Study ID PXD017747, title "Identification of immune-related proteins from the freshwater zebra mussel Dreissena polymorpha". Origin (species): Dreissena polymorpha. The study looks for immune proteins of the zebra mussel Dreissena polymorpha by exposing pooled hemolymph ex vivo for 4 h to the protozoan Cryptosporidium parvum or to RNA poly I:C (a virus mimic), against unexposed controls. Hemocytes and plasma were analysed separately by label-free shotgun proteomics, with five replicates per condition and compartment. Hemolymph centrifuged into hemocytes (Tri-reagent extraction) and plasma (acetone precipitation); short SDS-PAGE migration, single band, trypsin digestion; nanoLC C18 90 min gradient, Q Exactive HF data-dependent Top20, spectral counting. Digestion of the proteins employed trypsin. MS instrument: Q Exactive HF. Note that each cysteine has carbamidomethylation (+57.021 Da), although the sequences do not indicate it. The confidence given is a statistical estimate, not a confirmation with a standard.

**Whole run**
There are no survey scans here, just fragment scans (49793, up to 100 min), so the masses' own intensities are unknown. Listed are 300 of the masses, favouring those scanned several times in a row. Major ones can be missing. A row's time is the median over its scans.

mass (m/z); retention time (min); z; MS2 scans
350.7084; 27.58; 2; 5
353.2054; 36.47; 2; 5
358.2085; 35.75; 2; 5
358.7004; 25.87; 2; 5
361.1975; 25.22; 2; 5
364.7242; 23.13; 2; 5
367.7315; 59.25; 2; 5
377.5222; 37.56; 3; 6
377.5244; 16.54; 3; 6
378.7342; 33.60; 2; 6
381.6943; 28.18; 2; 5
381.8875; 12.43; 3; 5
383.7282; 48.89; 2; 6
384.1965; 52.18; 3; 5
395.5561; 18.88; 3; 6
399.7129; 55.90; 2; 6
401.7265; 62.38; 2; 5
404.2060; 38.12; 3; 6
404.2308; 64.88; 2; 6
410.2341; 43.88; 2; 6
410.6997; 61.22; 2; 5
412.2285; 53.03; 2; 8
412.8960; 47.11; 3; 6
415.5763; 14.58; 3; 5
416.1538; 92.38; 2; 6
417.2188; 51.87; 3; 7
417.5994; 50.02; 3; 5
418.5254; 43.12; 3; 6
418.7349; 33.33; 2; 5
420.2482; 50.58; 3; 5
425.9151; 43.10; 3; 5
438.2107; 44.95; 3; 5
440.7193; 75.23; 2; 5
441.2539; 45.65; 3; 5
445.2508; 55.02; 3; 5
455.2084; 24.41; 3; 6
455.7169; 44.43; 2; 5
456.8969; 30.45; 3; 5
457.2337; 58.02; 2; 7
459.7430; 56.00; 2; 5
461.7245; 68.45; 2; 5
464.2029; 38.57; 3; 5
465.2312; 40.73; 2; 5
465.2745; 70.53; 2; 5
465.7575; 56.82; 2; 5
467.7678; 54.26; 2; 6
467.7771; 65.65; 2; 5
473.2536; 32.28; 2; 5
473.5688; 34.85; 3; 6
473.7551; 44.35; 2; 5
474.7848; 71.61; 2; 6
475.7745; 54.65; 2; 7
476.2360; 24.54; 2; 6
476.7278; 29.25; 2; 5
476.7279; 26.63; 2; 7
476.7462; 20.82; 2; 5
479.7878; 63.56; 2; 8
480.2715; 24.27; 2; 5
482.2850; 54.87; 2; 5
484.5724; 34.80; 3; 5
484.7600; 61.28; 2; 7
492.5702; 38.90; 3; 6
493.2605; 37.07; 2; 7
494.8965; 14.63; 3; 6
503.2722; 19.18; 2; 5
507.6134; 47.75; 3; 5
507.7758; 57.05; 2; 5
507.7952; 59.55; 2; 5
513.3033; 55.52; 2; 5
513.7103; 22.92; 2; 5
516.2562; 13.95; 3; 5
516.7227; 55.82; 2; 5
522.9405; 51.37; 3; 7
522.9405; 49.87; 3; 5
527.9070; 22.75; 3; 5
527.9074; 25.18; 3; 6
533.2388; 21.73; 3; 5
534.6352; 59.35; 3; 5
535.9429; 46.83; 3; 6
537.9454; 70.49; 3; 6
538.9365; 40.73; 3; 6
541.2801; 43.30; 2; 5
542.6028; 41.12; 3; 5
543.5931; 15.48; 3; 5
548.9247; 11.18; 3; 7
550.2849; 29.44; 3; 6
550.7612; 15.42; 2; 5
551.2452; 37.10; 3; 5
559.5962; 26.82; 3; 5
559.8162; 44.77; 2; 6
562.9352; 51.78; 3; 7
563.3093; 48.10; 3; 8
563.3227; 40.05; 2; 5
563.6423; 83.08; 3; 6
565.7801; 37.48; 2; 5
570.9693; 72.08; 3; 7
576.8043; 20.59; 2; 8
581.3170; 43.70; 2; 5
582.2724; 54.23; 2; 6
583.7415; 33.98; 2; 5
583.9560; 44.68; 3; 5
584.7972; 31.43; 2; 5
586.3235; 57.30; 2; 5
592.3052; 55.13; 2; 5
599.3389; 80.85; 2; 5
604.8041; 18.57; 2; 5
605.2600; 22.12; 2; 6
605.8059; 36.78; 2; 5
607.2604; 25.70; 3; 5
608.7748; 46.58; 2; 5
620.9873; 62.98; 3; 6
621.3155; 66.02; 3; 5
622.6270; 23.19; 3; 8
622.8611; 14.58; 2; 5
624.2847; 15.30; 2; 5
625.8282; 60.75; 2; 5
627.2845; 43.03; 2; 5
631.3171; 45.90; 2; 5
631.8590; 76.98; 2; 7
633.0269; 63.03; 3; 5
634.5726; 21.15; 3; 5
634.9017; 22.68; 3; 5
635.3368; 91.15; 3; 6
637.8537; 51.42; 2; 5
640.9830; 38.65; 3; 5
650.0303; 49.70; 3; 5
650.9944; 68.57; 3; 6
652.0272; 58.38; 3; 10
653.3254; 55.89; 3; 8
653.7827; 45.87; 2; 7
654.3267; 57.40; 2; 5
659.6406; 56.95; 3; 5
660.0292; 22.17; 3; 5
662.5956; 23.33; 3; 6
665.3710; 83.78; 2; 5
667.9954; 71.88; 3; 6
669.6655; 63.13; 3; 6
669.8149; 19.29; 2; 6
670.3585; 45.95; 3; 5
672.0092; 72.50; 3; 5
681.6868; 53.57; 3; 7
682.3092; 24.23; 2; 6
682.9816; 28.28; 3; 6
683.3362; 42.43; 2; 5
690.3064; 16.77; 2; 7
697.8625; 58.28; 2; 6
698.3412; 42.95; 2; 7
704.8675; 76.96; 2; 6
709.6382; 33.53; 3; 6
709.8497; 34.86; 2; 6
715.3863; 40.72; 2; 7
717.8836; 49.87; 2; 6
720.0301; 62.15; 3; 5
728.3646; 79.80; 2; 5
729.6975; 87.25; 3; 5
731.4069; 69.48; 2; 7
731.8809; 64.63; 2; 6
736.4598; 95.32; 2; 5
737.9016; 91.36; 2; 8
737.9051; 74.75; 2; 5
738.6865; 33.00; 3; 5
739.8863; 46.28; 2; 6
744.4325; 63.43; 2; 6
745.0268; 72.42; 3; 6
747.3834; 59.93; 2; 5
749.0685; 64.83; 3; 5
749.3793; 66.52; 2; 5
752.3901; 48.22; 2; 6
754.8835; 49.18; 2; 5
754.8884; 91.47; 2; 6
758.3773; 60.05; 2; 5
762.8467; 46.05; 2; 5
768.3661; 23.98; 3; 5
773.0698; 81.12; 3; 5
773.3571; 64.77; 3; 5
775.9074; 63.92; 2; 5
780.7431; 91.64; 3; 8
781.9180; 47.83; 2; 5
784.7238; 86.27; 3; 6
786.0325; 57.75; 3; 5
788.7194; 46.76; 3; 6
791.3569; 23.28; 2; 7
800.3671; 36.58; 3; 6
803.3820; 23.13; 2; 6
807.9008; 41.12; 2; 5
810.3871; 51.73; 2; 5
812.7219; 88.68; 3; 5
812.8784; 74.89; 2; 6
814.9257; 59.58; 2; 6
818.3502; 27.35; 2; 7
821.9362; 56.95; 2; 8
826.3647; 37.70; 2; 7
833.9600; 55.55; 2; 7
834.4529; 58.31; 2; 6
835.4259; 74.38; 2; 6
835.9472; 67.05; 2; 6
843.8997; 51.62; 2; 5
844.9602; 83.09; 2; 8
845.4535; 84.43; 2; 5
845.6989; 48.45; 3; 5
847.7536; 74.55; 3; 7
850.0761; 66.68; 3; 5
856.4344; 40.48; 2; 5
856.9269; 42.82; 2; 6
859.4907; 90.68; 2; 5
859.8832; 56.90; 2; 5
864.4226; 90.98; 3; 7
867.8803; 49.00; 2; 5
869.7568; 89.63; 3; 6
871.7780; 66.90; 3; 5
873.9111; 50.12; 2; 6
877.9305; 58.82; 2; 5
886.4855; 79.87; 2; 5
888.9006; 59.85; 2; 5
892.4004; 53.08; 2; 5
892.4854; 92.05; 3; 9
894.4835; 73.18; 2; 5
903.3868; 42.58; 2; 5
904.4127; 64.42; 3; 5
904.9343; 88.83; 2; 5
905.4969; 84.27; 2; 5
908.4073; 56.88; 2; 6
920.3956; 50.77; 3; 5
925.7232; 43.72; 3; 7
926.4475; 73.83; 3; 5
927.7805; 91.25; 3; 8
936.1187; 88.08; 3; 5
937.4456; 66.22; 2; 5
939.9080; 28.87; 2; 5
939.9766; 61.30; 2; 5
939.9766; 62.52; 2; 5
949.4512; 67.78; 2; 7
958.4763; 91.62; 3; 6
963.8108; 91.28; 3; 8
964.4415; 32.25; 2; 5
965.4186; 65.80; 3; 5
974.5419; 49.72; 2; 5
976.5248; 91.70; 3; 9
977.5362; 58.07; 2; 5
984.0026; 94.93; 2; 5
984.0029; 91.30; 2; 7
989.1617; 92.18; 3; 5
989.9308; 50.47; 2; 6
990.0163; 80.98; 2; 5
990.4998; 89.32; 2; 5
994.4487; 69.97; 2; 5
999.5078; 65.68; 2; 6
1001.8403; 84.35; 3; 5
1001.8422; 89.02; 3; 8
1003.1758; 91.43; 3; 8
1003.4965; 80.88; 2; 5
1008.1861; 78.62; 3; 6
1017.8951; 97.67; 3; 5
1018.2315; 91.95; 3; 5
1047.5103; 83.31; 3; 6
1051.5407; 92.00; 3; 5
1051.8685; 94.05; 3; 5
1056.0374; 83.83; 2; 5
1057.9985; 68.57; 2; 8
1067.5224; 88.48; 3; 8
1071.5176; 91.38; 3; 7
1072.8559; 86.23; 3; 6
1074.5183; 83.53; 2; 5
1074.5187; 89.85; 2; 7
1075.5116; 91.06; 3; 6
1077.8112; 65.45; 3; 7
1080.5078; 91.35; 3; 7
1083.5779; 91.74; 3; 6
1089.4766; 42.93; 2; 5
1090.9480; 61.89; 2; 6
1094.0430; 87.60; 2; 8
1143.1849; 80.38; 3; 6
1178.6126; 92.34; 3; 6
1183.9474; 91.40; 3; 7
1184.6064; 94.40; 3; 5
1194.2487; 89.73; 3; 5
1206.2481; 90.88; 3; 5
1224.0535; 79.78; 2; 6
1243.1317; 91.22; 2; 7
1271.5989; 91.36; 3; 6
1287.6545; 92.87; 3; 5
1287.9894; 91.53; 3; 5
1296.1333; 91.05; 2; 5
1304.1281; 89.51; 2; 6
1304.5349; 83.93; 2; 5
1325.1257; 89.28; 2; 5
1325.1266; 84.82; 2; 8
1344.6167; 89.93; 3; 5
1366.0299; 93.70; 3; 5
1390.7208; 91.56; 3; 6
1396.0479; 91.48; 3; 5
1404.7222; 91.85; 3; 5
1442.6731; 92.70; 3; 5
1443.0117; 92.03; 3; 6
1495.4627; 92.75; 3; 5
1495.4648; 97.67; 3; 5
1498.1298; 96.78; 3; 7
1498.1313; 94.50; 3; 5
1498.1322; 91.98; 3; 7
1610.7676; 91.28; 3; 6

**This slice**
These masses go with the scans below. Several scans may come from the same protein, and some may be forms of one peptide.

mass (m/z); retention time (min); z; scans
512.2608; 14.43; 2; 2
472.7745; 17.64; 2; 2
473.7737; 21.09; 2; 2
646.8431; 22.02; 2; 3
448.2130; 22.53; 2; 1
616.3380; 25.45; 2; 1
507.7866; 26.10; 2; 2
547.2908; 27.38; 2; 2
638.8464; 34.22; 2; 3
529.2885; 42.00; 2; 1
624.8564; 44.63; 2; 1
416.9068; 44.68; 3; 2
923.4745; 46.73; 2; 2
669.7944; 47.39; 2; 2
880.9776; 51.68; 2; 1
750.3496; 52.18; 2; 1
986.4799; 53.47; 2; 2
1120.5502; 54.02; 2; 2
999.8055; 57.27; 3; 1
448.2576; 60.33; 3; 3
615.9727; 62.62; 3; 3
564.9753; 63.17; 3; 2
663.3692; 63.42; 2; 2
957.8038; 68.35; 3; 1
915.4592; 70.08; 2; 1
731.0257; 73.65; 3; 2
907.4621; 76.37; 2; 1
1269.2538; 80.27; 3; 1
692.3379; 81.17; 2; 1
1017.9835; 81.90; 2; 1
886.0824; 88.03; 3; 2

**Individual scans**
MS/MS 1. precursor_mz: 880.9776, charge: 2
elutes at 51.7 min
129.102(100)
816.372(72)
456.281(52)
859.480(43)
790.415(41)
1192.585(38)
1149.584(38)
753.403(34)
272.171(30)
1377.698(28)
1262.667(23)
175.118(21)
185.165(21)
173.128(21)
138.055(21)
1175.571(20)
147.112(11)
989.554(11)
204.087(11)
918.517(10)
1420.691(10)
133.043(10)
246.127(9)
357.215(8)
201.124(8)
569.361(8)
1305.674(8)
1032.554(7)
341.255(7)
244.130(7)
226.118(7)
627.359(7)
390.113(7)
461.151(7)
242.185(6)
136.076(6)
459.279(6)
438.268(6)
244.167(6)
Peptide: VLKDICAK(+43.01)YNLQPR
Assignment confidence: 0.75
Annotation: immonium C(cam) at 133.04, immonium Y at 136.08, y1 at 175.12, a2 at 185.17, y2 at 272.17, b3 at 341.26, internal LKD at 357.22, b4-H2O at 438.27, b4 at 456.28, b5 at 569.36, y5 at 627.36, y6 at 790.42, y8 at 1032.55, y9-NH3 at 1175.57, y9 at 1192.59, y10 at 1305.67, y11 at 1420.69

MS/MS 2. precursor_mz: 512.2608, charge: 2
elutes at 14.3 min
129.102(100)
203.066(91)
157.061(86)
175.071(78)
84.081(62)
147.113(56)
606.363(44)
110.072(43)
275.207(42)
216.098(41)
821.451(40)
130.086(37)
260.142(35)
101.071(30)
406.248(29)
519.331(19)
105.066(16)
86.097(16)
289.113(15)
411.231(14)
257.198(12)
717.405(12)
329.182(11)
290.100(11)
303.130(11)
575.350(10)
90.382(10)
Peptide: SDSQSLMKK
Assignment confidence: 0.99
Annotation: immonium K-NH3 at 84.08, immonium L/I at 86.10, immonium Q at 101.07, y1-H2O at 129.10, y1-NH3 at 130.09, y1 at 147.11, a2 at 175.07, b2 at 203.07, internal SQ at 216.10, y2-H2O at 257.20, internal MK at 260.14, y2 at 275.21, b3 at 290.10, internal SQS at 303.13, internal QSL at 329.18, y3 at 406.25, y7++ at 411.23, y4 at 519.33, y5 at 606.36, y7 at 821.45

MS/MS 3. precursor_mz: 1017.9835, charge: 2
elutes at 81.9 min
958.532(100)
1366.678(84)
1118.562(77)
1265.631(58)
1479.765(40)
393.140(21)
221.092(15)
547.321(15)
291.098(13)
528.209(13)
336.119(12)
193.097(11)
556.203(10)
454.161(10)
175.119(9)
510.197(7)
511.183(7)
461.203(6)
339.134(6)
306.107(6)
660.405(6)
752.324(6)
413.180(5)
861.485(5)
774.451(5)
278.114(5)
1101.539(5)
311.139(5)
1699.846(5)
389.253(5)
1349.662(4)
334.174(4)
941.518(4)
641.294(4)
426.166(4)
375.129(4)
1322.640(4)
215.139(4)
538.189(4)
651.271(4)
Peptide: DGYGYLTFCPSNLGTTLR
Assignment confidence: 0.99
Annotation: y1 at 175.12, internal GY-CO at 193.10, internal LT at 215.14, internal GY at 221.09, internal GYG at 278.11, internal GYL at 334.17, b3 at 336.12, b4-H2O at 375.13, y3 at 389.25, b4 at 393.14, a5 at 528.21, b5-H2O at 538.19, y5 at 547.32, b5 at 556.20, b6-H2O at 651.27, y6 at 660.41, b7-H2O at 752.32, y7 at 774.45, y8 at 861.49, y9 at 958.53, y10-NH3 at 1101.54, y10 at 1118.56, y11 at 1265.63, y12-NH3 at 1349.66, y12 at 1366.68, y13 at 1479.77, y15 at 1699.85

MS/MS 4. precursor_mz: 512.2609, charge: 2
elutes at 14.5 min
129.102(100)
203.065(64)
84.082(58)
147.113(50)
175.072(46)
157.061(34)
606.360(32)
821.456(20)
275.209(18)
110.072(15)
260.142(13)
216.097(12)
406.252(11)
Same precursor as scan 2 and at about the same time. Shared peaks include that scan's b2, y1, y2, y3, y5 and y7.
Peptide: SDSQSLMKK
Assignment confidence: 0.99
Annotation: immonium K-NH3 at 84.08, y1-H2O at 129.10, y1 at 147.11, a2 at 175.07, b2 at 203.07, internal SQ at 216.10, internal MK at 260.14, y2 at 275.21, y3 at 406.25, y5 at 606.36, y7 at 821.46

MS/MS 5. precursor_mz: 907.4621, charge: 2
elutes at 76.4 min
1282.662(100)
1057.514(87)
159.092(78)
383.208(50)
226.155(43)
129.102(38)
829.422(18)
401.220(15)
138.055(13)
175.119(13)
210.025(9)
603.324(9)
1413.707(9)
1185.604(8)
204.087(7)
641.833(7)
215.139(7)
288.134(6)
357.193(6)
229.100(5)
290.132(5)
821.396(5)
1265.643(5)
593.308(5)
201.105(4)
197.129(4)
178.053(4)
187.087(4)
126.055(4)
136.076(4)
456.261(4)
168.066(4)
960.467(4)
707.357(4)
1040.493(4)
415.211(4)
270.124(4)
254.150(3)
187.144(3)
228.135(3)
Peptide: LTWMPKPMPELWER
Assignment confidence: 0.99
Annotation: immonium W at 159.09, y1 at 175.12, a2 at 187.14, b2-H2O at 197.13, internal MP-CO at 201.11, b2 at 215.14, internal PK at 226.16, internal MP at 229.10, internal TW-H2O at 270.12, internal TW at 288.13, b3-H2O at 383.21, b3 at 401.22, y9++ at 593.31, y4 at 603.32, y10++ at 641.83, y11++ at 707.36, y6 at 829.42, y7 at 960.47, y8-NH3 at 1040.49, y8 at 1057.51, y9 at 1185.60, y10-NH3 at 1265.64, y10 at 1282.66, y11 at 1413.71

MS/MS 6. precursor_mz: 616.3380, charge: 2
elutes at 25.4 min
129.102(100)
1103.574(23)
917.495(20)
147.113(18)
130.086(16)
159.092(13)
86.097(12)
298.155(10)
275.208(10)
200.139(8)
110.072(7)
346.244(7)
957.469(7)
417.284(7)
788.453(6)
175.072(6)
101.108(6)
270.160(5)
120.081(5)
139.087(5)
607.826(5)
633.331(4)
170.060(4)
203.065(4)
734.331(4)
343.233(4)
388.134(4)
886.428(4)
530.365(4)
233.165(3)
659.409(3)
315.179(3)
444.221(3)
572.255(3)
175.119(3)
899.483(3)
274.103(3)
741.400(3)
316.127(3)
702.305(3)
Peptide: KWEEELAAKK
Assignment confidence: 0.99
Annotation: immonium L/I at 86.10, a1 at 101.11, y1-H2O at 129.10, y1-NH3 at 130.09, y1 at 147.11, immonium W at 159.09, internal AK at 200.14, y2 at 275.21, b2-NH3 at 298.16, b2 at 315.18, internal WE at 316.13, y3 at 346.24, internal EEE at 388.13, y4 at 417.28, b3 at 444.22, y5 at 530.37, prec-NH3++ at 607.83, y6 at 659.41, b5 at 702.31, y7 at 788.45, b7 at 886.43, y8-H2O at 899.48, y8 at 917.50, b8 at 957.47, y9 at 1103.57

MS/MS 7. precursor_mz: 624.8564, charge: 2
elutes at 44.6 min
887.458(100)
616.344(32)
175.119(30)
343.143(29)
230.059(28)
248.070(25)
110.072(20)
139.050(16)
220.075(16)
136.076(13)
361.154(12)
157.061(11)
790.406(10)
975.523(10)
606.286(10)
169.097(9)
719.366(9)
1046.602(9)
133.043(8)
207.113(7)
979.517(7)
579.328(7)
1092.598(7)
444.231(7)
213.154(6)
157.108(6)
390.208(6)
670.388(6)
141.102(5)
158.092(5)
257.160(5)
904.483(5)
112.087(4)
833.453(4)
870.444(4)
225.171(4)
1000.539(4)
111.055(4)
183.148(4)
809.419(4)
Peptide: RLGLTEYAAVR
Assignment confidence: 0.99
Annotation: immonium R-NH3 at 112.09, immonium Y at 136.08, y1-H2O at 157.11, y1-NH3 at 158.09, y1 at 175.12, y2-NH3 at 257.16, b8-NH3++ at 444.23, y5 at 579.33, prec-NH3++ at 616.34, b6 at 670.39, y7 at 809.42, b7 at 833.45, b8-NH3 at 887.46, b8 at 904.48, b9 at 975.52, y9 at 979.52, y10 at 1092.60
Looks chimeric with: CSIPALSENTR, charge 2, m/z 624.31; its peaks: b2 at 248.07, b3 at 361.15, y3 at 390.21, y5 at 606.29, y6 at 719.37, y7 at 790.41, y9 at 1000.54

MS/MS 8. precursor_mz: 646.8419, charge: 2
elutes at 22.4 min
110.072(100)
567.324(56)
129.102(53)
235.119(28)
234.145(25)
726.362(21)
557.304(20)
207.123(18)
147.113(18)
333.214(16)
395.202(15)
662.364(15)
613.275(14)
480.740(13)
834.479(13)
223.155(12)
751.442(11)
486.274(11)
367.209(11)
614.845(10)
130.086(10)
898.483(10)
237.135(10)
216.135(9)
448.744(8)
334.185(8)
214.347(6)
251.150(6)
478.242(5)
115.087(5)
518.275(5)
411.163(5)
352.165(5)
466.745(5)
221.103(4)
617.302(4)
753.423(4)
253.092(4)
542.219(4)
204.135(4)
Peptide: ASVHM(+15.99)AIPHVSK
Assignment confidence: 0.99
Annotation: immonium H at 110.07, y1-H2O at 129.10, y1-NH3 at 130.09, y1 at 147.11, internal PH-CO at 207.12, y2-H2O at 216.14, y2 at 234.15, internal PH at 235.12, internal VH at 237.14, y3 at 333.21, a4 at 367.21, b4 at 395.20, b5-CH4SO at 478.24, b9++ at 480.74, y9-CH4SO++ at 486.27, y9++ at 518.28, y5 at 567.32, b6 at 613.28, prec-CH4SO++ at 614.85, b7-CH4SO at 662.36, b7 at 726.36, y7 at 751.44, y8-CH4SO at 834.48, y8 at 898.48

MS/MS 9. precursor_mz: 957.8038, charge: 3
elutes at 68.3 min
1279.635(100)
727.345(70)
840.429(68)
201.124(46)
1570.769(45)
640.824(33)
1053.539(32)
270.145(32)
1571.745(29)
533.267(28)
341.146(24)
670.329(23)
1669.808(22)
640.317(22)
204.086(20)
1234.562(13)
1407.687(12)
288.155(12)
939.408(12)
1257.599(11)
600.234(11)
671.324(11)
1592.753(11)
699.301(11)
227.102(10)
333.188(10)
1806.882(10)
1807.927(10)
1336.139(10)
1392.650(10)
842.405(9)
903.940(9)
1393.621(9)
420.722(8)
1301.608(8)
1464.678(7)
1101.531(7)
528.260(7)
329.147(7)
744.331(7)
Peptide: SLSATCFNALHVYQPENVLGHAETGR
Assignment confidence: 0.99
Annotation: b2 at 201.12, internal PE at 227.10, b3-H2O at 270.15, b3 at 288.16, y3 at 333.19, internal PEN at 341.15, y8++ at 420.72, y5 at 533.27, y12++ at 640.32, y12++ iso1 at 640.82, y6 at 670.33, y7 at 727.35, y8 at 840.43, y16++ at 903.94, y10 at 1053.54, b20++ at 1101.53, y12 at 1279.64, b12 at 1301.61, y24++ at 1336.14, y13 at 1407.69, b13 at 1464.68, y14 at 1570.77, b14 at 1592.75, y15 at 1669.81, y16 at 1806.88

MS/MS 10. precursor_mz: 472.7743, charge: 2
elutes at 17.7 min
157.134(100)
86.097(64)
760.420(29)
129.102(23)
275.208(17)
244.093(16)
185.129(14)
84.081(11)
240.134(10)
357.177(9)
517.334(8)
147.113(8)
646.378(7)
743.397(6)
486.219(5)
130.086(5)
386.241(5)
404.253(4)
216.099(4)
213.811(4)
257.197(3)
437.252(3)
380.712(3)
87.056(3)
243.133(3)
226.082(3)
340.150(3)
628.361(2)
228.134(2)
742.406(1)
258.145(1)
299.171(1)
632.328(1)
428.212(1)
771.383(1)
Peptide: AINELEKK
Assignment confidence: 0.99
Annotation: immonium K-NH3 at 84.08, immonium L/I at 86.10, immonium N at 87.06, y1-H2O at 129.10, y1-NH3 at 130.09, y1 at 147.11, a2 at 157.13, b2 at 185.13, internal NE-CO at 216.10, internal NE-H2O at 226.08, internal IN at 228.13, internal EK-H2O at 240.13, internal EL at 243.13, internal NE at 244.09, y2-H2O at 257.20, internal EK at 258.15, y2 at 275.21, b3 at 299.17, internal INE at 357.18, y6++ at 380.71, y3-H2O at 386.24, y3 at 404.25, b4 at 428.21, y7++ at 437.25, internal NELE at 486.22, y4 at 517.33, y5-H2O at 628.36, y5 at 646.38, y6-H2O at 742.41, y6-NH3 at 743.40, y6 at 760.42

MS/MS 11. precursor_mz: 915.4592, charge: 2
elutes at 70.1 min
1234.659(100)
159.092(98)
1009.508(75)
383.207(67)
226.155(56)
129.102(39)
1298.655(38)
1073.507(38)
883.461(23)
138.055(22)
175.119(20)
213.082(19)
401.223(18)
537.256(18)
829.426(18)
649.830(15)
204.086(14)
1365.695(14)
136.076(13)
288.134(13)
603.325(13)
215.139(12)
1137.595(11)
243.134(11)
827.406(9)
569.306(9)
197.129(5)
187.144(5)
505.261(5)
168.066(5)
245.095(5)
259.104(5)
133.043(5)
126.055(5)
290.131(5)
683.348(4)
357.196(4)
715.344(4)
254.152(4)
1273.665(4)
Compared with scan 5, the neutral mass is about 15.99 Da heavier. Recurring here: scan 5's b2, b3, y1, y4 and y6. Moved by the same mass, divided by the ion's charge: scan 5's y8 to 1073.51, y10 to 1298.66, y10++ to 649.83, y11++ to 715.34.
Peptide: LTWMPKPM(+15.99)PELWER
Assignment confidence: 0.99
Annotation: immonium W at 159.09, y1 at 175.12, a2 at 187.14, b2-H2O at 197.13, b2 at 215.14, internal PK at 226.16, internal EL at 243.13, internal PM(+15.99) at 245.10, internal TW at 288.13, internal MPK at 357.20, b3-H2O at 383.21, b3 at 401.22, y8-CH4SO++ at 505.26, y8++ at 537.26, y4 at 603.33, y10++ at 649.83, y11-CH4SO++ at 683.35, y11++ at 715.34, y6 at 829.43, prec-CH4SO++ at 883.46, y8-CH4SO at 1009.51, y8 at 1073.51, y10-CH4SO at 1234.66, y10 at 1298.66, y11-CH4SO at 1365.70

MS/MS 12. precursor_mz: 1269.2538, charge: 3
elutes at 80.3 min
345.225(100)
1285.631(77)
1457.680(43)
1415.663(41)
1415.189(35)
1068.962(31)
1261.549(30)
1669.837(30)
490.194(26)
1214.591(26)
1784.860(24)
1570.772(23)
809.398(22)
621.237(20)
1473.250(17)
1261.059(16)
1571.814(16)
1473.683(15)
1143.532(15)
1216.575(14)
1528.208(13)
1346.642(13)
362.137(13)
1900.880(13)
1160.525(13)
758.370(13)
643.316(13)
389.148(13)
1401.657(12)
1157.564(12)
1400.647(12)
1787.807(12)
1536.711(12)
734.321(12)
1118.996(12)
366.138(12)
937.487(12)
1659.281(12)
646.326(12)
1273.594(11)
Peptide: TMEQMIQDHFLFRNDDDVLGDAGGYKYWDIGR
Assignment confidence: 0.99
Annotation: y3 at 345.23, b3 at 362.14, internal MEQ at 389.15, b4 at 490.19, b5 at 621.24, y11++ at 643.32, y5 at 646.33, b6 at 734.32, y6 at 809.40, y7 at 937.49, b17++ at 1068.96, y9 at 1157.56, y10 at 1214.59, y21++ at 1216.58, b21++ at 1261.06, b10 at 1261.55, y11 at 1285.63, y23++ at 1346.64, y12 at 1400.65, y12 iso1 at 1401.66, y24++ at 1415.19, y13 at 1457.68, y26-NH3++ at 1528.21, y26++ at 1536.71, y14 at 1570.77, y15 at 1669.84, y16 at 1784.86, b30++ at 1787.81

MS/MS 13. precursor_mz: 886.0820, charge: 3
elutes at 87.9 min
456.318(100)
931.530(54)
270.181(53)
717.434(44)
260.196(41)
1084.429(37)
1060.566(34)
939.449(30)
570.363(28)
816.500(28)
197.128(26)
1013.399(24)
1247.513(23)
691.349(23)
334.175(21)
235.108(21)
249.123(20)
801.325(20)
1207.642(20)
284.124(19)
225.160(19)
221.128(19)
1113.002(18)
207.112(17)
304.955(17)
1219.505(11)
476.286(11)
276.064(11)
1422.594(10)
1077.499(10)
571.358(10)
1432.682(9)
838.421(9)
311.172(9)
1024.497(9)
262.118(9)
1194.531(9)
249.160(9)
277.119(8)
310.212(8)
Peptide: VGIYACDPDAYTTFEDVFNPVIK, carrying a sodium ion in place of a proton (+21.982 Da) at an undetermined site
Assignment confidence: 0.90
Annotation: internal PV at 197.13, internal YA-CO at 207.11, internal TF-CO at 221.13, internal YA at 235.11, internal TF at 249.12, y2 at 260.20, internal FN at 262.12, b3 at 270.18, internal CD at 276.06, internal FE at 277.12, internal PVI at 310.21, internal NPV at 311.17, internal GIY at 334.18, y4 at 456.32, y5 at 570.36, y6 at 717.43, y7 at 816.50, y8 at 931.53, y16++ at 939.45, b9 at 1013.40, y9 at 1060.57, b10 at 1084.43, y10 at 1207.64, a11 at 1219.51, b11 at 1247.51

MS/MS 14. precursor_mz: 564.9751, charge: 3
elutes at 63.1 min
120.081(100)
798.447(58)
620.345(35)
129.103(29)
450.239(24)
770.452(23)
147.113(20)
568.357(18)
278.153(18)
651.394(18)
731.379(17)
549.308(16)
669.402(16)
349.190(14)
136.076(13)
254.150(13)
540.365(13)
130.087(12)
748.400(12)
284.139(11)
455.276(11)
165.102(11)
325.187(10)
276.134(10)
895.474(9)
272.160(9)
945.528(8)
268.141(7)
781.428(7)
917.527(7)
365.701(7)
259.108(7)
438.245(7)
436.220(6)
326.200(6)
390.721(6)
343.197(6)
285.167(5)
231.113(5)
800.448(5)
Peptide: QRLGLTEFQAVTAMK
Assignment confidence: 0.99
Annotation: immonium F at 120.08, y1-H2O at 129.10, y1-NH3 at 130.09, y1 at 147.11, internal GLT-H2O at 254.15, b2-NH3 at 268.14, internal GLT at 272.16, internal FQ at 276.13, y2 at 278.15, b2 at 285.17, b6-H2O++ at 326.20, internal AVTA at 343.20, y3 at 349.19, y7-H2O++ at 365.70, b7-H2O++ at 390.72, b4-NH3 at 438.25, y4 at 450.24, b4 at 455.28, a5 at 540.37, y5 at 549.31, b5 at 568.36, y6 at 620.35, b6-H2O at 651.39, b6 at 669.40, y7-NH3 at 731.38, y7 at 748.40, a7 at 770.45, b7-NH3 at 781.43, b7 at 798.45, y8 at 895.47

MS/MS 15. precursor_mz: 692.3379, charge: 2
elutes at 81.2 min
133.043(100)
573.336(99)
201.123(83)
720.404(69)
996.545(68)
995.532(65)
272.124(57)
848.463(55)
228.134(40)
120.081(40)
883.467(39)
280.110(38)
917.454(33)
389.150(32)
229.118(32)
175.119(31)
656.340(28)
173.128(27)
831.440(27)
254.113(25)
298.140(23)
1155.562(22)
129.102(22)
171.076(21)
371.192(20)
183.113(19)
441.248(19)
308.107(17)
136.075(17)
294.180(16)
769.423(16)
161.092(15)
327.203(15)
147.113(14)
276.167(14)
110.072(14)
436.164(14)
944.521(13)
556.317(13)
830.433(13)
Peptide: DLCFQFPSITR
Assignment confidence: 0.99
Annotation: immonium F at 120.08, immonium C(cam) at 133.04, y1 at 175.12, a2 at 201.12, b2 at 229.12, y2 at 276.17, internal CF-CO at 280.11, internal CF at 308.11, b3 at 389.15, internal CFQ at 436.16, y5 at 573.34, y6 at 720.40, y7-NH3 at 831.44, y7 at 848.46, y8 at 995.53, y9 at 1155.56

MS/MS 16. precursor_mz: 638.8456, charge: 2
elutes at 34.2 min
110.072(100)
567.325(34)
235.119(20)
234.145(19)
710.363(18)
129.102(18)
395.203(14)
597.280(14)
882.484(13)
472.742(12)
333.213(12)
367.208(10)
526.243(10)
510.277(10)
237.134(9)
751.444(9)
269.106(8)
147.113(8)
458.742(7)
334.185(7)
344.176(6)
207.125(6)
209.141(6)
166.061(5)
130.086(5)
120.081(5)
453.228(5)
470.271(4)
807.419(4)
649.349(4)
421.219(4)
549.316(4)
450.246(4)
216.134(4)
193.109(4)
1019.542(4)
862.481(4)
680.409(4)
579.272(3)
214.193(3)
Against scan 8, this peptide measures about 15.99 Da lighter. Recurring here: that scan's b4, y1, y2, y3, y5 and y7. Shifted by that mass, divided by the ion's charge: scan 8's b6 to 597.28, b7 to 710.36, b9++ to 472.74, y8 to 882.48, y9++ to 510.28.
Peptide: ASVHMAIPHVSK
Assignment confidence: 0.99
Annotation: immonium H at 110.07, y1-H2O at 129.10, y1-NH3 at 130.09, y1 at 147.11, internal PH-CO at 207.13, internal VH-CO at 209.14, y2-H2O at 216.13, y2 at 234.15, internal PH at 235.12, internal VH at 237.13, internal HM at 269.11, y3 at 333.21, internal PHV at 334.19, a4 at 367.21, b4 at 395.20, internal PHVS at 421.22, internal HMAI at 453.23, y4 at 470.27, b9++ at 472.74, y9++ at 510.28, b5 at 526.24, y5-H2O at 549.32, y5 at 567.33, b6-H2O at 579.27, b6 at 597.28, y6 at 680.41, b7 at 710.36, y7 at 751.44, b8 at 807.42, y8 at 882.48, y9 at 1019.54

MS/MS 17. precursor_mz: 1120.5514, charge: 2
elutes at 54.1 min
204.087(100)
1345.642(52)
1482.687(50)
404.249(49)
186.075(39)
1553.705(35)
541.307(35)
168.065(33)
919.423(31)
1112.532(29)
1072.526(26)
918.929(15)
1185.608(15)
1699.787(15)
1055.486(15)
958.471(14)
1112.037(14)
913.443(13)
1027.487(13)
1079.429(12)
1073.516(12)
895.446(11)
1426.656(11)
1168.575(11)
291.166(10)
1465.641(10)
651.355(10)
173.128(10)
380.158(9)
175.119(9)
Peptide: TSLNGTLAHCINSGCLHLGSK
Assignment confidence: 0.99
Annotation: y3 at 291.17, y4 at 404.25, y5 at 541.31, b9 at 895.45, b17++ at 918.93, b17++ iso1 at 919.42, y9 at 958.47, b10 at 1055.49, y10 at 1072.53, prec-NH3++ at 1112.04, prec-NH3++ iso1 at 1112.53, b11 at 1168.58, y11 at 1185.61, y12 at 1345.64, b14 at 1426.66, y13-NH3 at 1465.64, y13 at 1482.69, y14 at 1553.71, b16 at 1699.79

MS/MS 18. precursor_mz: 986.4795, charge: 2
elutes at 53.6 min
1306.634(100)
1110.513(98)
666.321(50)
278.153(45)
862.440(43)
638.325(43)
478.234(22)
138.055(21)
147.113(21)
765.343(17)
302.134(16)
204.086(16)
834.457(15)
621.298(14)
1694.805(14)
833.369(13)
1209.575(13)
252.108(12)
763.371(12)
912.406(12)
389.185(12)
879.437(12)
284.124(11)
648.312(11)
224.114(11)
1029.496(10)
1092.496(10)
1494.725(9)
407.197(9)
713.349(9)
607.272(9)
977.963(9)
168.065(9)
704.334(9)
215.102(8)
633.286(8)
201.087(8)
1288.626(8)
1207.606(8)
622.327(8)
Peptide: VDSINHPVPTFGTEAEMK
Assignment confidence: 0.99
Annotation: y1 at 147.11, internal EA at 201.09, b2 at 215.10, internal NH-CO at 224.11, internal NH at 252.11, y2 at 278.15, b3-H2O at 284.12, b3 at 302.13, y3-H2O at 389.19, y3 at 407.20, y4 at 478.23, y5 at 607.27, internal PTFGTE at 633.29, a6 at 638.33, b6-H2O at 648.31, b6 at 666.32, y13-H2O++ at 713.35, b7 at 763.37, y7 at 765.34, b8 at 862.44, y16++ at 879.44, y8 at 912.41, prec-NH3++ at 977.96, y10-H2O at 1092.50, y10 at 1110.51, b11 at 1207.61, y11 at 1209.58, y12-H2O at 1288.63, y12 at 1306.63, b14 at 1494.73, b16 at 1694.81

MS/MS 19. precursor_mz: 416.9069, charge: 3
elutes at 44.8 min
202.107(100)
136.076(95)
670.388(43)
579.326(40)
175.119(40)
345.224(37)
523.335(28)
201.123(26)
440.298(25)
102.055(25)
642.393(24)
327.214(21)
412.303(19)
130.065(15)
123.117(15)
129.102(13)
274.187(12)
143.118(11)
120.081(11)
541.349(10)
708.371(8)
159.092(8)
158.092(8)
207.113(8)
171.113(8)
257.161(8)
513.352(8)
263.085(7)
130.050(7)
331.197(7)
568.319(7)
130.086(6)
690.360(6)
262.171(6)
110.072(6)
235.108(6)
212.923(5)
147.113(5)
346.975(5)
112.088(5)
Same neutral mass as scan 7, at another charge and at about the same time. Shared peaks include that scan's b6, y1 and y5.
Peptide: RLGLTEYAAVR
Assignment confidence: 0.99
Annotation: immonium E at 102.06, immonium R-NH3 at 112.09, immonium Y at 136.08, internal LG-CO at 143.12, y1-NH3 at 158.09, internal LG at 171.11, y1 at 175.12, internal YA-CO at 207.11, internal YA at 235.11, y2-NH3 at 257.16, b5-H2O++ at 262.17, y2 at 274.19, b3 at 327.21, y3 at 345.22, a4 at 412.30, b4 at 440.30, a5 at 513.35, b5-H2O at 523.34, b5 at 541.35, y5 at 579.33, a6 at 642.39, b6 at 670.39, y6-H2O at 690.36, y6 at 708.37

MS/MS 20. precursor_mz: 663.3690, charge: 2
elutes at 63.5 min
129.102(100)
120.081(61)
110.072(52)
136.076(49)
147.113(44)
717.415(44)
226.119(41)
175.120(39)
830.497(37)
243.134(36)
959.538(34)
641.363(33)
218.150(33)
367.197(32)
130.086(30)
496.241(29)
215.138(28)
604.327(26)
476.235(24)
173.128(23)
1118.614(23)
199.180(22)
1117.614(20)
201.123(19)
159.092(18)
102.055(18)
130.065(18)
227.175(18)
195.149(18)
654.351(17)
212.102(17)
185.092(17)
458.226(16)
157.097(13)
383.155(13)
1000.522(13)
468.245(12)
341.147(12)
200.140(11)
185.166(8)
Peptide: N(-17.03)GVLEIIKEEAK
Assignment confidence: 0.70
Annotation: immonium E at 102.06, y1-H2O at 129.10, y1-NH3 at 130.09, y1 at 147.11, y2-H2O at 200.14, y2-NH3 at 201.12, y2 at 218.15, a3 at 226.12, b4 at 367.20, y4-H2O at 458.23, a5 at 468.25, y4 at 476.24, b5 at 496.24, y5 at 604.33, y6 at 717.42, y7 at 830.50, y8 at 959.54

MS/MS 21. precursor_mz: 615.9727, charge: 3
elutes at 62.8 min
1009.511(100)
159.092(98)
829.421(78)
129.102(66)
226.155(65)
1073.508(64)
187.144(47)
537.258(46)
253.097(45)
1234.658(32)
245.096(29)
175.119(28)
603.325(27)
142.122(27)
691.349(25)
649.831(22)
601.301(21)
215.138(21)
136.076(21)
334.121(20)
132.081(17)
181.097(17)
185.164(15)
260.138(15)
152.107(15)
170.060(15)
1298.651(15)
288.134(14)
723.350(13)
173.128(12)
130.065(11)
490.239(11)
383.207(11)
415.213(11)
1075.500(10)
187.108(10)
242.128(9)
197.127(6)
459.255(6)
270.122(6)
Compared with scan 11, the neutral mass is about 15.99 Da heavier. The peaks in common include scan 11's b2, y1, y4, y6, y8, y8++, y10 and y10++. Moved by the same mass, divided by the ion's charge: that scan's y11++ to 723.35.
Peptide: LTWM(+15.99)PKPM(+15.99)PELWER
Assignment confidence: 0.99
Annotation: immonium W at 159.09, y1 at 175.12, a2 at 187.14, b2-H2O at 197.13, b2 at 215.14, internal PK at 226.16, internal M(+15.99)P at 245.10, internal TW-CO at 260.14, internal TW-H2O at 270.12, internal TW at 288.13, internal WM(+15.99) at 334.12, b3-H2O at 383.21, y6++ at 415.21, y3 at 490.24, y8++ at 537.26, y9++ at 601.30, y4 at 603.33, y10++ at 649.83, y11-CH4SO++ at 691.35, y11++ at 723.35, y6 at 829.42, y8-CH4SO at 1009.51, y8 at 1073.51, y10-CH4SO at 1234.66, y10 at 1298.65

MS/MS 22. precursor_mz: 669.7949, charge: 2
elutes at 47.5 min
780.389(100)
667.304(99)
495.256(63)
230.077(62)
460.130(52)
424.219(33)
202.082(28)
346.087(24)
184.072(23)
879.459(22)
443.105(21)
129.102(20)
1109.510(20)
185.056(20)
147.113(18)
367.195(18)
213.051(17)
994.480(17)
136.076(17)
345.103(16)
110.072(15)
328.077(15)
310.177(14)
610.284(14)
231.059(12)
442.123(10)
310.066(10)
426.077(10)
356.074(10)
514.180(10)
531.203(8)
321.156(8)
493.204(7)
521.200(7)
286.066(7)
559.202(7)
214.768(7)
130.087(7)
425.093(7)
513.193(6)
Peptide: NDDDVLGDAGGYK
Assignment confidence: 0.99
Annotation: y1-H2O at 129.10, y1-NH3 at 130.09, immonium Y at 136.08, y1 at 147.11, a2 at 202.08, b2-NH3 at 213.05, b2 at 230.08, internal DD at 231.06, y2 at 310.18, b3-NH3 at 328.08, b3 at 345.10, internal DDD at 346.09, y3 at 367.20, y4 at 424.22, b4-H2O at 442.12, b4-NH3 at 443.11, b4 at 460.13, y5 at 495.26, a5 at 531.20, b5 at 559.20, y6 at 610.28, y7 at 667.30, y8 at 780.39, y9 at 879.46, y10 at 994.48, y11 at 1109.51

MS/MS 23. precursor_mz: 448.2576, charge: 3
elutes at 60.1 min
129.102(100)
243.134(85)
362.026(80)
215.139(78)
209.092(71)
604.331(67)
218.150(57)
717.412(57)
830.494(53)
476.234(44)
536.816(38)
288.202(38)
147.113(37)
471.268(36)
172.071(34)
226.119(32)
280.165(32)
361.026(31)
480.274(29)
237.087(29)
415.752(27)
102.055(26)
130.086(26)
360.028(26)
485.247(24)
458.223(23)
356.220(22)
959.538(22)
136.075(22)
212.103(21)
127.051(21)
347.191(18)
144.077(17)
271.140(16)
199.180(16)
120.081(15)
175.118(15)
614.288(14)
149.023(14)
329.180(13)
Peptide: NGVLEIIKEEAK
Assignment confidence: 0.99
Annotation: immonium E at 102.06, y1-H2O at 129.10, y1-NH3 at 130.09, a2 at 144.08, y1 at 147.11, b2 at 172.07, internal LE-CO at 215.14, y2 at 218.15, internal LE at 243.13, b3 at 271.14, y3-H2O at 329.18, y3 at 347.19, internal LEI at 356.22, y7++ at 415.75, y4-H2O at 458.22, y8-H2O++ at 471.27, y4 at 476.23, y8++ at 480.27, y9++ at 536.82, y5 at 604.33, y6 at 717.41, y7 at 830.49, y8 at 959.54

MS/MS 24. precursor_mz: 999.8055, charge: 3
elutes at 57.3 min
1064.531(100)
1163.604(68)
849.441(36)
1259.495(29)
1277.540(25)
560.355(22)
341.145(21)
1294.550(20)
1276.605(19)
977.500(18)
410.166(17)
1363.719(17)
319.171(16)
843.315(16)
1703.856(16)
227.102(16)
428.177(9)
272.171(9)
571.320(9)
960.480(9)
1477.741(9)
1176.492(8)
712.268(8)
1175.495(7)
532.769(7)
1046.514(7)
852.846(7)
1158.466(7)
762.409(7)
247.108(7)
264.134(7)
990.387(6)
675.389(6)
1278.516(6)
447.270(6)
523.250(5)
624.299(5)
Peptide: unidentified

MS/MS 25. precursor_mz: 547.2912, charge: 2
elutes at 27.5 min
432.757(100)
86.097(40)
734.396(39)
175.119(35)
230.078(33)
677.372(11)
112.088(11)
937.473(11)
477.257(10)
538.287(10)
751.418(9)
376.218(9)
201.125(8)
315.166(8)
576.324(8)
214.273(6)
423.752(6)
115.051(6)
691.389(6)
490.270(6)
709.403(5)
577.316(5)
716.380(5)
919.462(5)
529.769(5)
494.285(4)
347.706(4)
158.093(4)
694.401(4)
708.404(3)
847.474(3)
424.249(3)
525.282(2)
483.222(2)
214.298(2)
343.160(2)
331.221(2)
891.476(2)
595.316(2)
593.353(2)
Peptide: GGDLGTVYRR
Assignment confidence: 0.99
Annotation: immonium L/I at 86.10, immonium R-NH3 at 112.09, b2 at 115.05, y1-NH3 at 158.09, y1 at 175.12, internal TV at 201.13, b3 at 230.08, a4 at 315.17, y2 at 331.22, b4 at 343.16, y5++ at 347.71, y6++ at 376.22, y7-H2O++ at 423.75, y7-NH3++ at 424.25, y7++ at 432.76, y3-NH3 at 477.26, b6-H2O at 483.22, y8++ at 490.27, y3 at 494.29, prec-H2O++ at 538.29, y4-NH3 at 576.32, y4 at 593.35, y5-NH3 at 677.37, y5 at 694.40, y6-NH3 at 734.40, y6 at 751.42, y7-NH3 at 847.47, a9 at 891.48, b9 at 919.46

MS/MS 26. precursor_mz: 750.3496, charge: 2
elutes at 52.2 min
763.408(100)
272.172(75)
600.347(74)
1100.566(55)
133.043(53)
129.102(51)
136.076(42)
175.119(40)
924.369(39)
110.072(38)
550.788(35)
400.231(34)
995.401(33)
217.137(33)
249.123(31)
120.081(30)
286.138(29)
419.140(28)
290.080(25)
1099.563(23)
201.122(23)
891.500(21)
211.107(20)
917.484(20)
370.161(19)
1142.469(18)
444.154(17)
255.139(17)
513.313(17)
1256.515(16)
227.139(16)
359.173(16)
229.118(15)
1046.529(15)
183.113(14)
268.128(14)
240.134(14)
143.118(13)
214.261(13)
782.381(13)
Peptide: EFCEK(+43.01)YSIQPR
Assignment confidence: 0.70
Annotation: immonium F at 120.08, immonium C(cam) at 133.04, immonium Y at 136.08, y1 at 175.12, internal SI-H2O at 183.11, internal SI at 201.12, a2 at 249.12, y2 at 272.17, internal CE at 290.08, y3 at 400.23, b3-H2O at 419.14, y4 at 513.31, y5 at 600.35, y6 at 763.41, y7-NH3 at 917.48, y8-NH3 at 1046.53

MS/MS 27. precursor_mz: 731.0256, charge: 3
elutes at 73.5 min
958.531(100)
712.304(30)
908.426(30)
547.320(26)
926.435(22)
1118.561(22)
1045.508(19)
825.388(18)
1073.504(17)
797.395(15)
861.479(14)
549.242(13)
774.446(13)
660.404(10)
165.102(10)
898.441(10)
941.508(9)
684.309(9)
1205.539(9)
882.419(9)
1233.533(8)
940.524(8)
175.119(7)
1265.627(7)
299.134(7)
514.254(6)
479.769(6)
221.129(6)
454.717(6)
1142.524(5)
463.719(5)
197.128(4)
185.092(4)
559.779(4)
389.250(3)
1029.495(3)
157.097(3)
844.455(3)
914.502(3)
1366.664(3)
Relative to scan 3, this peptide measures about 156.10 Da heavier. The peaks in common include scan 3's y3, y5, y6, y7, y8, y9, y10 and y11. Moved by the same mass: that scan's b4 to 549.24 (b5 here), b5 to 712.30 (b6 here).
Peptide: RDGYGYLTFCPSNLGTTLR
Assignment confidence: 0.99
Annotation: internal PS-CO at 157.10, y1 at 175.12, internal PS at 185.09, internal PSN at 299.13, y3 at 389.25, b8-H2O++ at 454.72, b8++ at 463.72, y9++ at 479.77, y5 at 547.32, b5 at 549.24, y10++ at 559.78, y6 at 660.40, a6 at 684.31, b6 at 712.30, y7 at 774.45, a7 at 797.40, b7 at 825.39, y8-NH3 at 844.46, y8 at 861.48, a8 at 898.44, b8-H2O at 908.43, b8 at 926.44, y9-H2O at 940.52, y9-NH3 at 941.51, y9 at 958.53, a9 at 1045.51, b9 at 1073.50, y10 at 1118.56, a10 at 1205.54, b10 at 1233.53, y11 at 1265.63

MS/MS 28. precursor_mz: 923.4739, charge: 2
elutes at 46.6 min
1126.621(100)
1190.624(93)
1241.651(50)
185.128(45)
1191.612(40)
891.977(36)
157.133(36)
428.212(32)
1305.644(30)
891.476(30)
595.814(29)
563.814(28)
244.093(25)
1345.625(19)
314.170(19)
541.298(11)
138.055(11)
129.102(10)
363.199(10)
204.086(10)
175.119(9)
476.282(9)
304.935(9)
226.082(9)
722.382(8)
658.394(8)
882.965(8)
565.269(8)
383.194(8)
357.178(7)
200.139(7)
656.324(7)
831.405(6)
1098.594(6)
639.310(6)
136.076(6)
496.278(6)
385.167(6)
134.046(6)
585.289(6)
Peptide: ALENIDPENKM(+15.99)VLSTR
Assignment confidence: 0.99
Annotation: a2 at 157.13, y1 at 175.12, b2 at 185.13, internal EN-H2O at 226.08, internal EN at 244.09, b3 at 314.17, internal LEN at 357.18, y3 at 363.20, b4 at 428.21, y4 at 476.28, b5 at 541.30, y10-CH4SO++ at 563.81, y10++ at 595.81, b6 at 656.32, y6 at 722.38, y14++ at 831.41, prec-CH4SO++ at 891.48, prec-CH4SO++ iso1 at 891.98, y10-CH4SO at 1126.62, y10 at 1190.62, y11-CH4SO at 1241.65, y11 at 1305.64

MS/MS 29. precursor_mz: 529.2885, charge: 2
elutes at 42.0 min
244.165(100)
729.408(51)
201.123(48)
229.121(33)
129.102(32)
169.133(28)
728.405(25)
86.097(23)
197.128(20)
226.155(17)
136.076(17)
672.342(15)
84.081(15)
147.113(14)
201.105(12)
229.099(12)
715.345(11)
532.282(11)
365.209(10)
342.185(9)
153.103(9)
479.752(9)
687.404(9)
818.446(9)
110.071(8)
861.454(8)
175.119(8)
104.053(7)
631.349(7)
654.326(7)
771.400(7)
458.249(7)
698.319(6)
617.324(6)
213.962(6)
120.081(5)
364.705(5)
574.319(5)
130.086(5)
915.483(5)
Peptide: (+43.01)-VPMLSKDPK
Assignment confidence: 0.45
Alternatives: VPMLSK(+43.01)DPK, probability 0.25
Too few site-determining ions to place the modification firmly.
Annotation (first sequence): immonium K-NH3 at 84.08, immonium L/I at 86.10, immonium M at 104.05, y1-H2O at 129.10, y1-NH3 at 130.09, y1 at 147.11, y2-H2O at 226.16, y2 at 244.17, internal PML at 342.19, y8++ at 458.25, y5 at 574.32, internal PMLSKD at 672.34, y6 at 687.40, y7 at 818.45

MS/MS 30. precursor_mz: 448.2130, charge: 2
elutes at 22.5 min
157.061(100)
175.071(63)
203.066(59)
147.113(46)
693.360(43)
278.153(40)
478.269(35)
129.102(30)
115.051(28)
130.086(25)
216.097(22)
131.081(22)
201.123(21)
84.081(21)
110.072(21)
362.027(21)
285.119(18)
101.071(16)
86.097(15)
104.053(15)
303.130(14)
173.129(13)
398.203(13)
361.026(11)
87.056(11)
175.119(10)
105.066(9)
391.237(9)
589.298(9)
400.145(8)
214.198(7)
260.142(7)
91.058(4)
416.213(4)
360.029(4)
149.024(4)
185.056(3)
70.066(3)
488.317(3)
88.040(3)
Compared with scan 2, this peptide measures about 128.10 Da lighter. Recurring here: scan 2's b2 and y1. Shifted by that mass: scan 2's y3 to 278.15 (y2 here), y4 to 391.24 (y3 here), y5 to 478.27 (y4 here), y7 to 693.36 (y6 here).
Peptide: SDSQSLMK
Assignment confidence: 0.99
Annotation: immonium K-NH3 at 84.08, immonium L/I at 86.10, immonium D at 88.04, immonium Q at 101.07, immonium M at 104.05, y1-H2O at 129.10, y1-NH3 at 130.09, y1 at 147.11, internal SL-CO at 173.13, a2 at 175.07, b2-H2O at 185.06, internal SL at 201.12, b2 at 203.07, internal SQ at 216.10, y2-H2O at 260.14, y2 at 278.15, internal SQS-H2O at 285.12, internal SQS at 303.13, y3 at 391.24, b4-H2O at 400.15, internal SQSL at 416.21, y4 at 478.27, y5-NH3 at 589.30, y6 at 693.36

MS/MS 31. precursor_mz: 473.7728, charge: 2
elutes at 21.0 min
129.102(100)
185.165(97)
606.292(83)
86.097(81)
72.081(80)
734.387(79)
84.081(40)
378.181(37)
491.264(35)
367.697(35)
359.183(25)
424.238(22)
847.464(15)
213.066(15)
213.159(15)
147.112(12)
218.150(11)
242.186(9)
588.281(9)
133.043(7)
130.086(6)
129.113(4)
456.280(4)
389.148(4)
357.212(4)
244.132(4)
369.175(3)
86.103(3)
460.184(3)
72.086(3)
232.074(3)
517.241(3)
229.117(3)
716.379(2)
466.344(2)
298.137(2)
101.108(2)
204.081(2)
Peptide: VLKDICAK
Assignment confidence: 0.99
Annotation: immonium V at 72.08, immonium K-NH3 at 84.08, immonium L/I at 86.10, immonium K at 101.11, y1-H2O at 129.10, y1-NH3 at 130.09, immonium C(cam) at 133.04, y1 at 147.11, a2 at 185.17, internal CA-CO at 204.08, b2 at 213.16, y2 at 218.15, internal DI at 229.12, internal CA at 232.07, internal LK at 242.19, internal LKD at 357.21, y6-NH3++ at 359.18, y6++ at 367.70, y3 at 378.18, internal DIC at 389.15, y7++ at 424.24, b4 at 456.28, internal DICA at 460.18, y4 at 491.26, internal KDIC at 517.24, y5-H2O at 588.28, y5 at 606.29, y6-H2O at 716.38, y6 at 734.39, y7 at 847.46

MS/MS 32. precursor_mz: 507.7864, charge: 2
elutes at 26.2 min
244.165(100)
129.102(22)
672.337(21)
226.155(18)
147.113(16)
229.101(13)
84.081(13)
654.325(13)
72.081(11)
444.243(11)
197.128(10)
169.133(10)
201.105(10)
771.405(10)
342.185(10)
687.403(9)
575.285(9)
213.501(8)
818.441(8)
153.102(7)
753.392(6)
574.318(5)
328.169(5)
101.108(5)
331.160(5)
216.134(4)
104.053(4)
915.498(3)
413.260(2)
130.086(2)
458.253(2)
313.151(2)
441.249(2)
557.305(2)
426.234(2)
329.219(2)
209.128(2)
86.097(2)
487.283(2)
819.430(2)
Peptide: VPMLSKDPK
Assignment confidence: 0.99
Annotation: immonium V at 72.08, immonium K-NH3 at 84.08, immonium L/I at 86.10, immonium K at 101.11, immonium M at 104.05, y1-H2O at 129.10, y1-NH3 at 130.09, y1 at 147.11, a2 at 169.13, b2 at 197.13, internal PM-CO at 201.11, internal SK at 216.13, y2-H2O at 226.16, internal PM at 229.10, y2 at 244.17, internal SKD-H2O at 313.15, b3 at 328.17, internal LSK at 329.22, internal SKD at 331.16, internal PML at 342.19, a4 at 413.26, b4 at 441.25, internal LSKD at 444.24, y8++ at 458.25, y4 at 487.28, y5 at 574.32, internal PMLSKD at 672.34, y6 at 687.40, b7-H2O at 753.39, b7 at 771.41, y7 at 818.44, y8 at 915.50

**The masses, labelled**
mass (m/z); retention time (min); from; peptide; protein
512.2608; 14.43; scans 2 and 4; SDSQSLMKK; Arginine kinase (A0A9D4I1A3)
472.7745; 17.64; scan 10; AINELEKK; Arginine kinase (A0A9D4I1A3)
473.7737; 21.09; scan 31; VLKDICAK; Arginine kinase (A0A9D4I1A3)
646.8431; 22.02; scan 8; ASVHM(+15.99)AIPHVSK; Arginine kinase (A0A9D4I1A3)
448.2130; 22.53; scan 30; SDSQSLMK; Arginine kinase (A0A9D4I1A3)
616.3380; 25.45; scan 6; KWEEELAAKK; Arginine kinase (A0A9D4I1A3)
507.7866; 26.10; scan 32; VPMLSKDPK; Arginine kinase (A0A9D4I1A3)
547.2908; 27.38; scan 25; GGDLGTVYRR; Arginine kinase (A0A9D4I1A3)
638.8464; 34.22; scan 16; ASVHMAIPHVSK; Arginine kinase (A0A9D4I1A3)
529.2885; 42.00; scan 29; (+43.01)-VPMLSKDPK (only a guess); Arginine kinase (A0A9D4I1A3), if the peptide is right
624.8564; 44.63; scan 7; RLGLTEYAAVR; Arginine kinase (A0A9D4I1A3)
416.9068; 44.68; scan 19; RLGLTEYAAVR; Arginine kinase (A0A9D4I1A3)
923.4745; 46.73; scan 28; ALENIDPENKM(+15.99)VLSTR; Arginine kinase (A0A9D4I1A3)
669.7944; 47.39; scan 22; NDDDVLGDAGGYK; Arginine kinase (A0A9D4I1A3)
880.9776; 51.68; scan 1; VLKDICAK(+43.01)YNLQPR (uncertain); Arginine kinase (A0A9D4I1A3), if the peptide is right
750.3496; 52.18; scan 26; EFCEK(+43.01)YSIQPR (uncertain); Arginine kinase (A0A9D4I1A3), if the peptide is right
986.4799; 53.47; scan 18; VDSINHPVPTFGTEAEMK; Arginine kinase (A0A9D4I1A3)
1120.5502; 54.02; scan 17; TSLNGTLAHCINSGCLHLGSK; Arginine kinase (A0A9D4I1A3)
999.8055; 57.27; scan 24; no label; -
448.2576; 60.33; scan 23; NGVLEIIKEEAK; Arginine kinase (A0A9D4I1A3)
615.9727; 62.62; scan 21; LTWM(+15.99)PKPM(+15.99)PELWER; Arginine kinase (A0A9D4I1A3)
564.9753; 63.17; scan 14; QRLGLTEFQAVTAMK; Arginine kinase (A0A9D4I1A3)
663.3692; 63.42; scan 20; N(-17.03)GVLEIIKEEAK (uncertain); Arginine kinase (A0A9D4I1A3), if the peptide is right
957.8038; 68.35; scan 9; SLSATCFNALHVYQPENVLGHAETGR; Uncharacterized protein (A0A9D4LS72)
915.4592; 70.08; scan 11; LTWMPKPM(+15.99)PELWER; Arginine kinase (A0A9D4I1A3)
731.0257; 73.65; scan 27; RDGYGYLTFCPSNLGTTLR; Arginine kinase (A0A9D4I1A3)
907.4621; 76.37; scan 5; LTWMPKPMPELWER; Arginine kinase (A0A9D4I1A3)
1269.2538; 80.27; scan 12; TMEQMIQDHFLFRNDDDVLGDAGGYKYWDIGR; Arginine kinase (A0A9D4I1A3)
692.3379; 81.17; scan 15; DLCFQFPSITR; Uncharacterized protein (A0A9D4CSU8)
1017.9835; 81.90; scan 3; DGYGYLTFCPSNLGTTLR; Arginine kinase (A0A9D4I1A3)
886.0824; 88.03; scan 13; VGIYACDPDAYTTFEDVFNPVIK, carrying a sodium ion in place of a proton (+21.982 Da) at an undetermined site; Arginine kinase (A0A9D4I1A3)

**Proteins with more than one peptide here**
- Scans 2, 3, 4, 5, 6, 7, 8, 10, 11, 12, 13, 14, 16, 17, 18, 19, 21, 22, 23, 25, 27, 28, 30, 31 and 32: 20 peptides of Arginine kinase (DPMN_045310, A0A9D4I1A3). These scans cover residues 340-356, 382-422, 426-434, 449-492, 497-530, 583-614, 642-651, 655-662, 668-698, 735-745 and 756-765 of its 765 residues. Scans 1, 20, 26 and 29 may belong here too.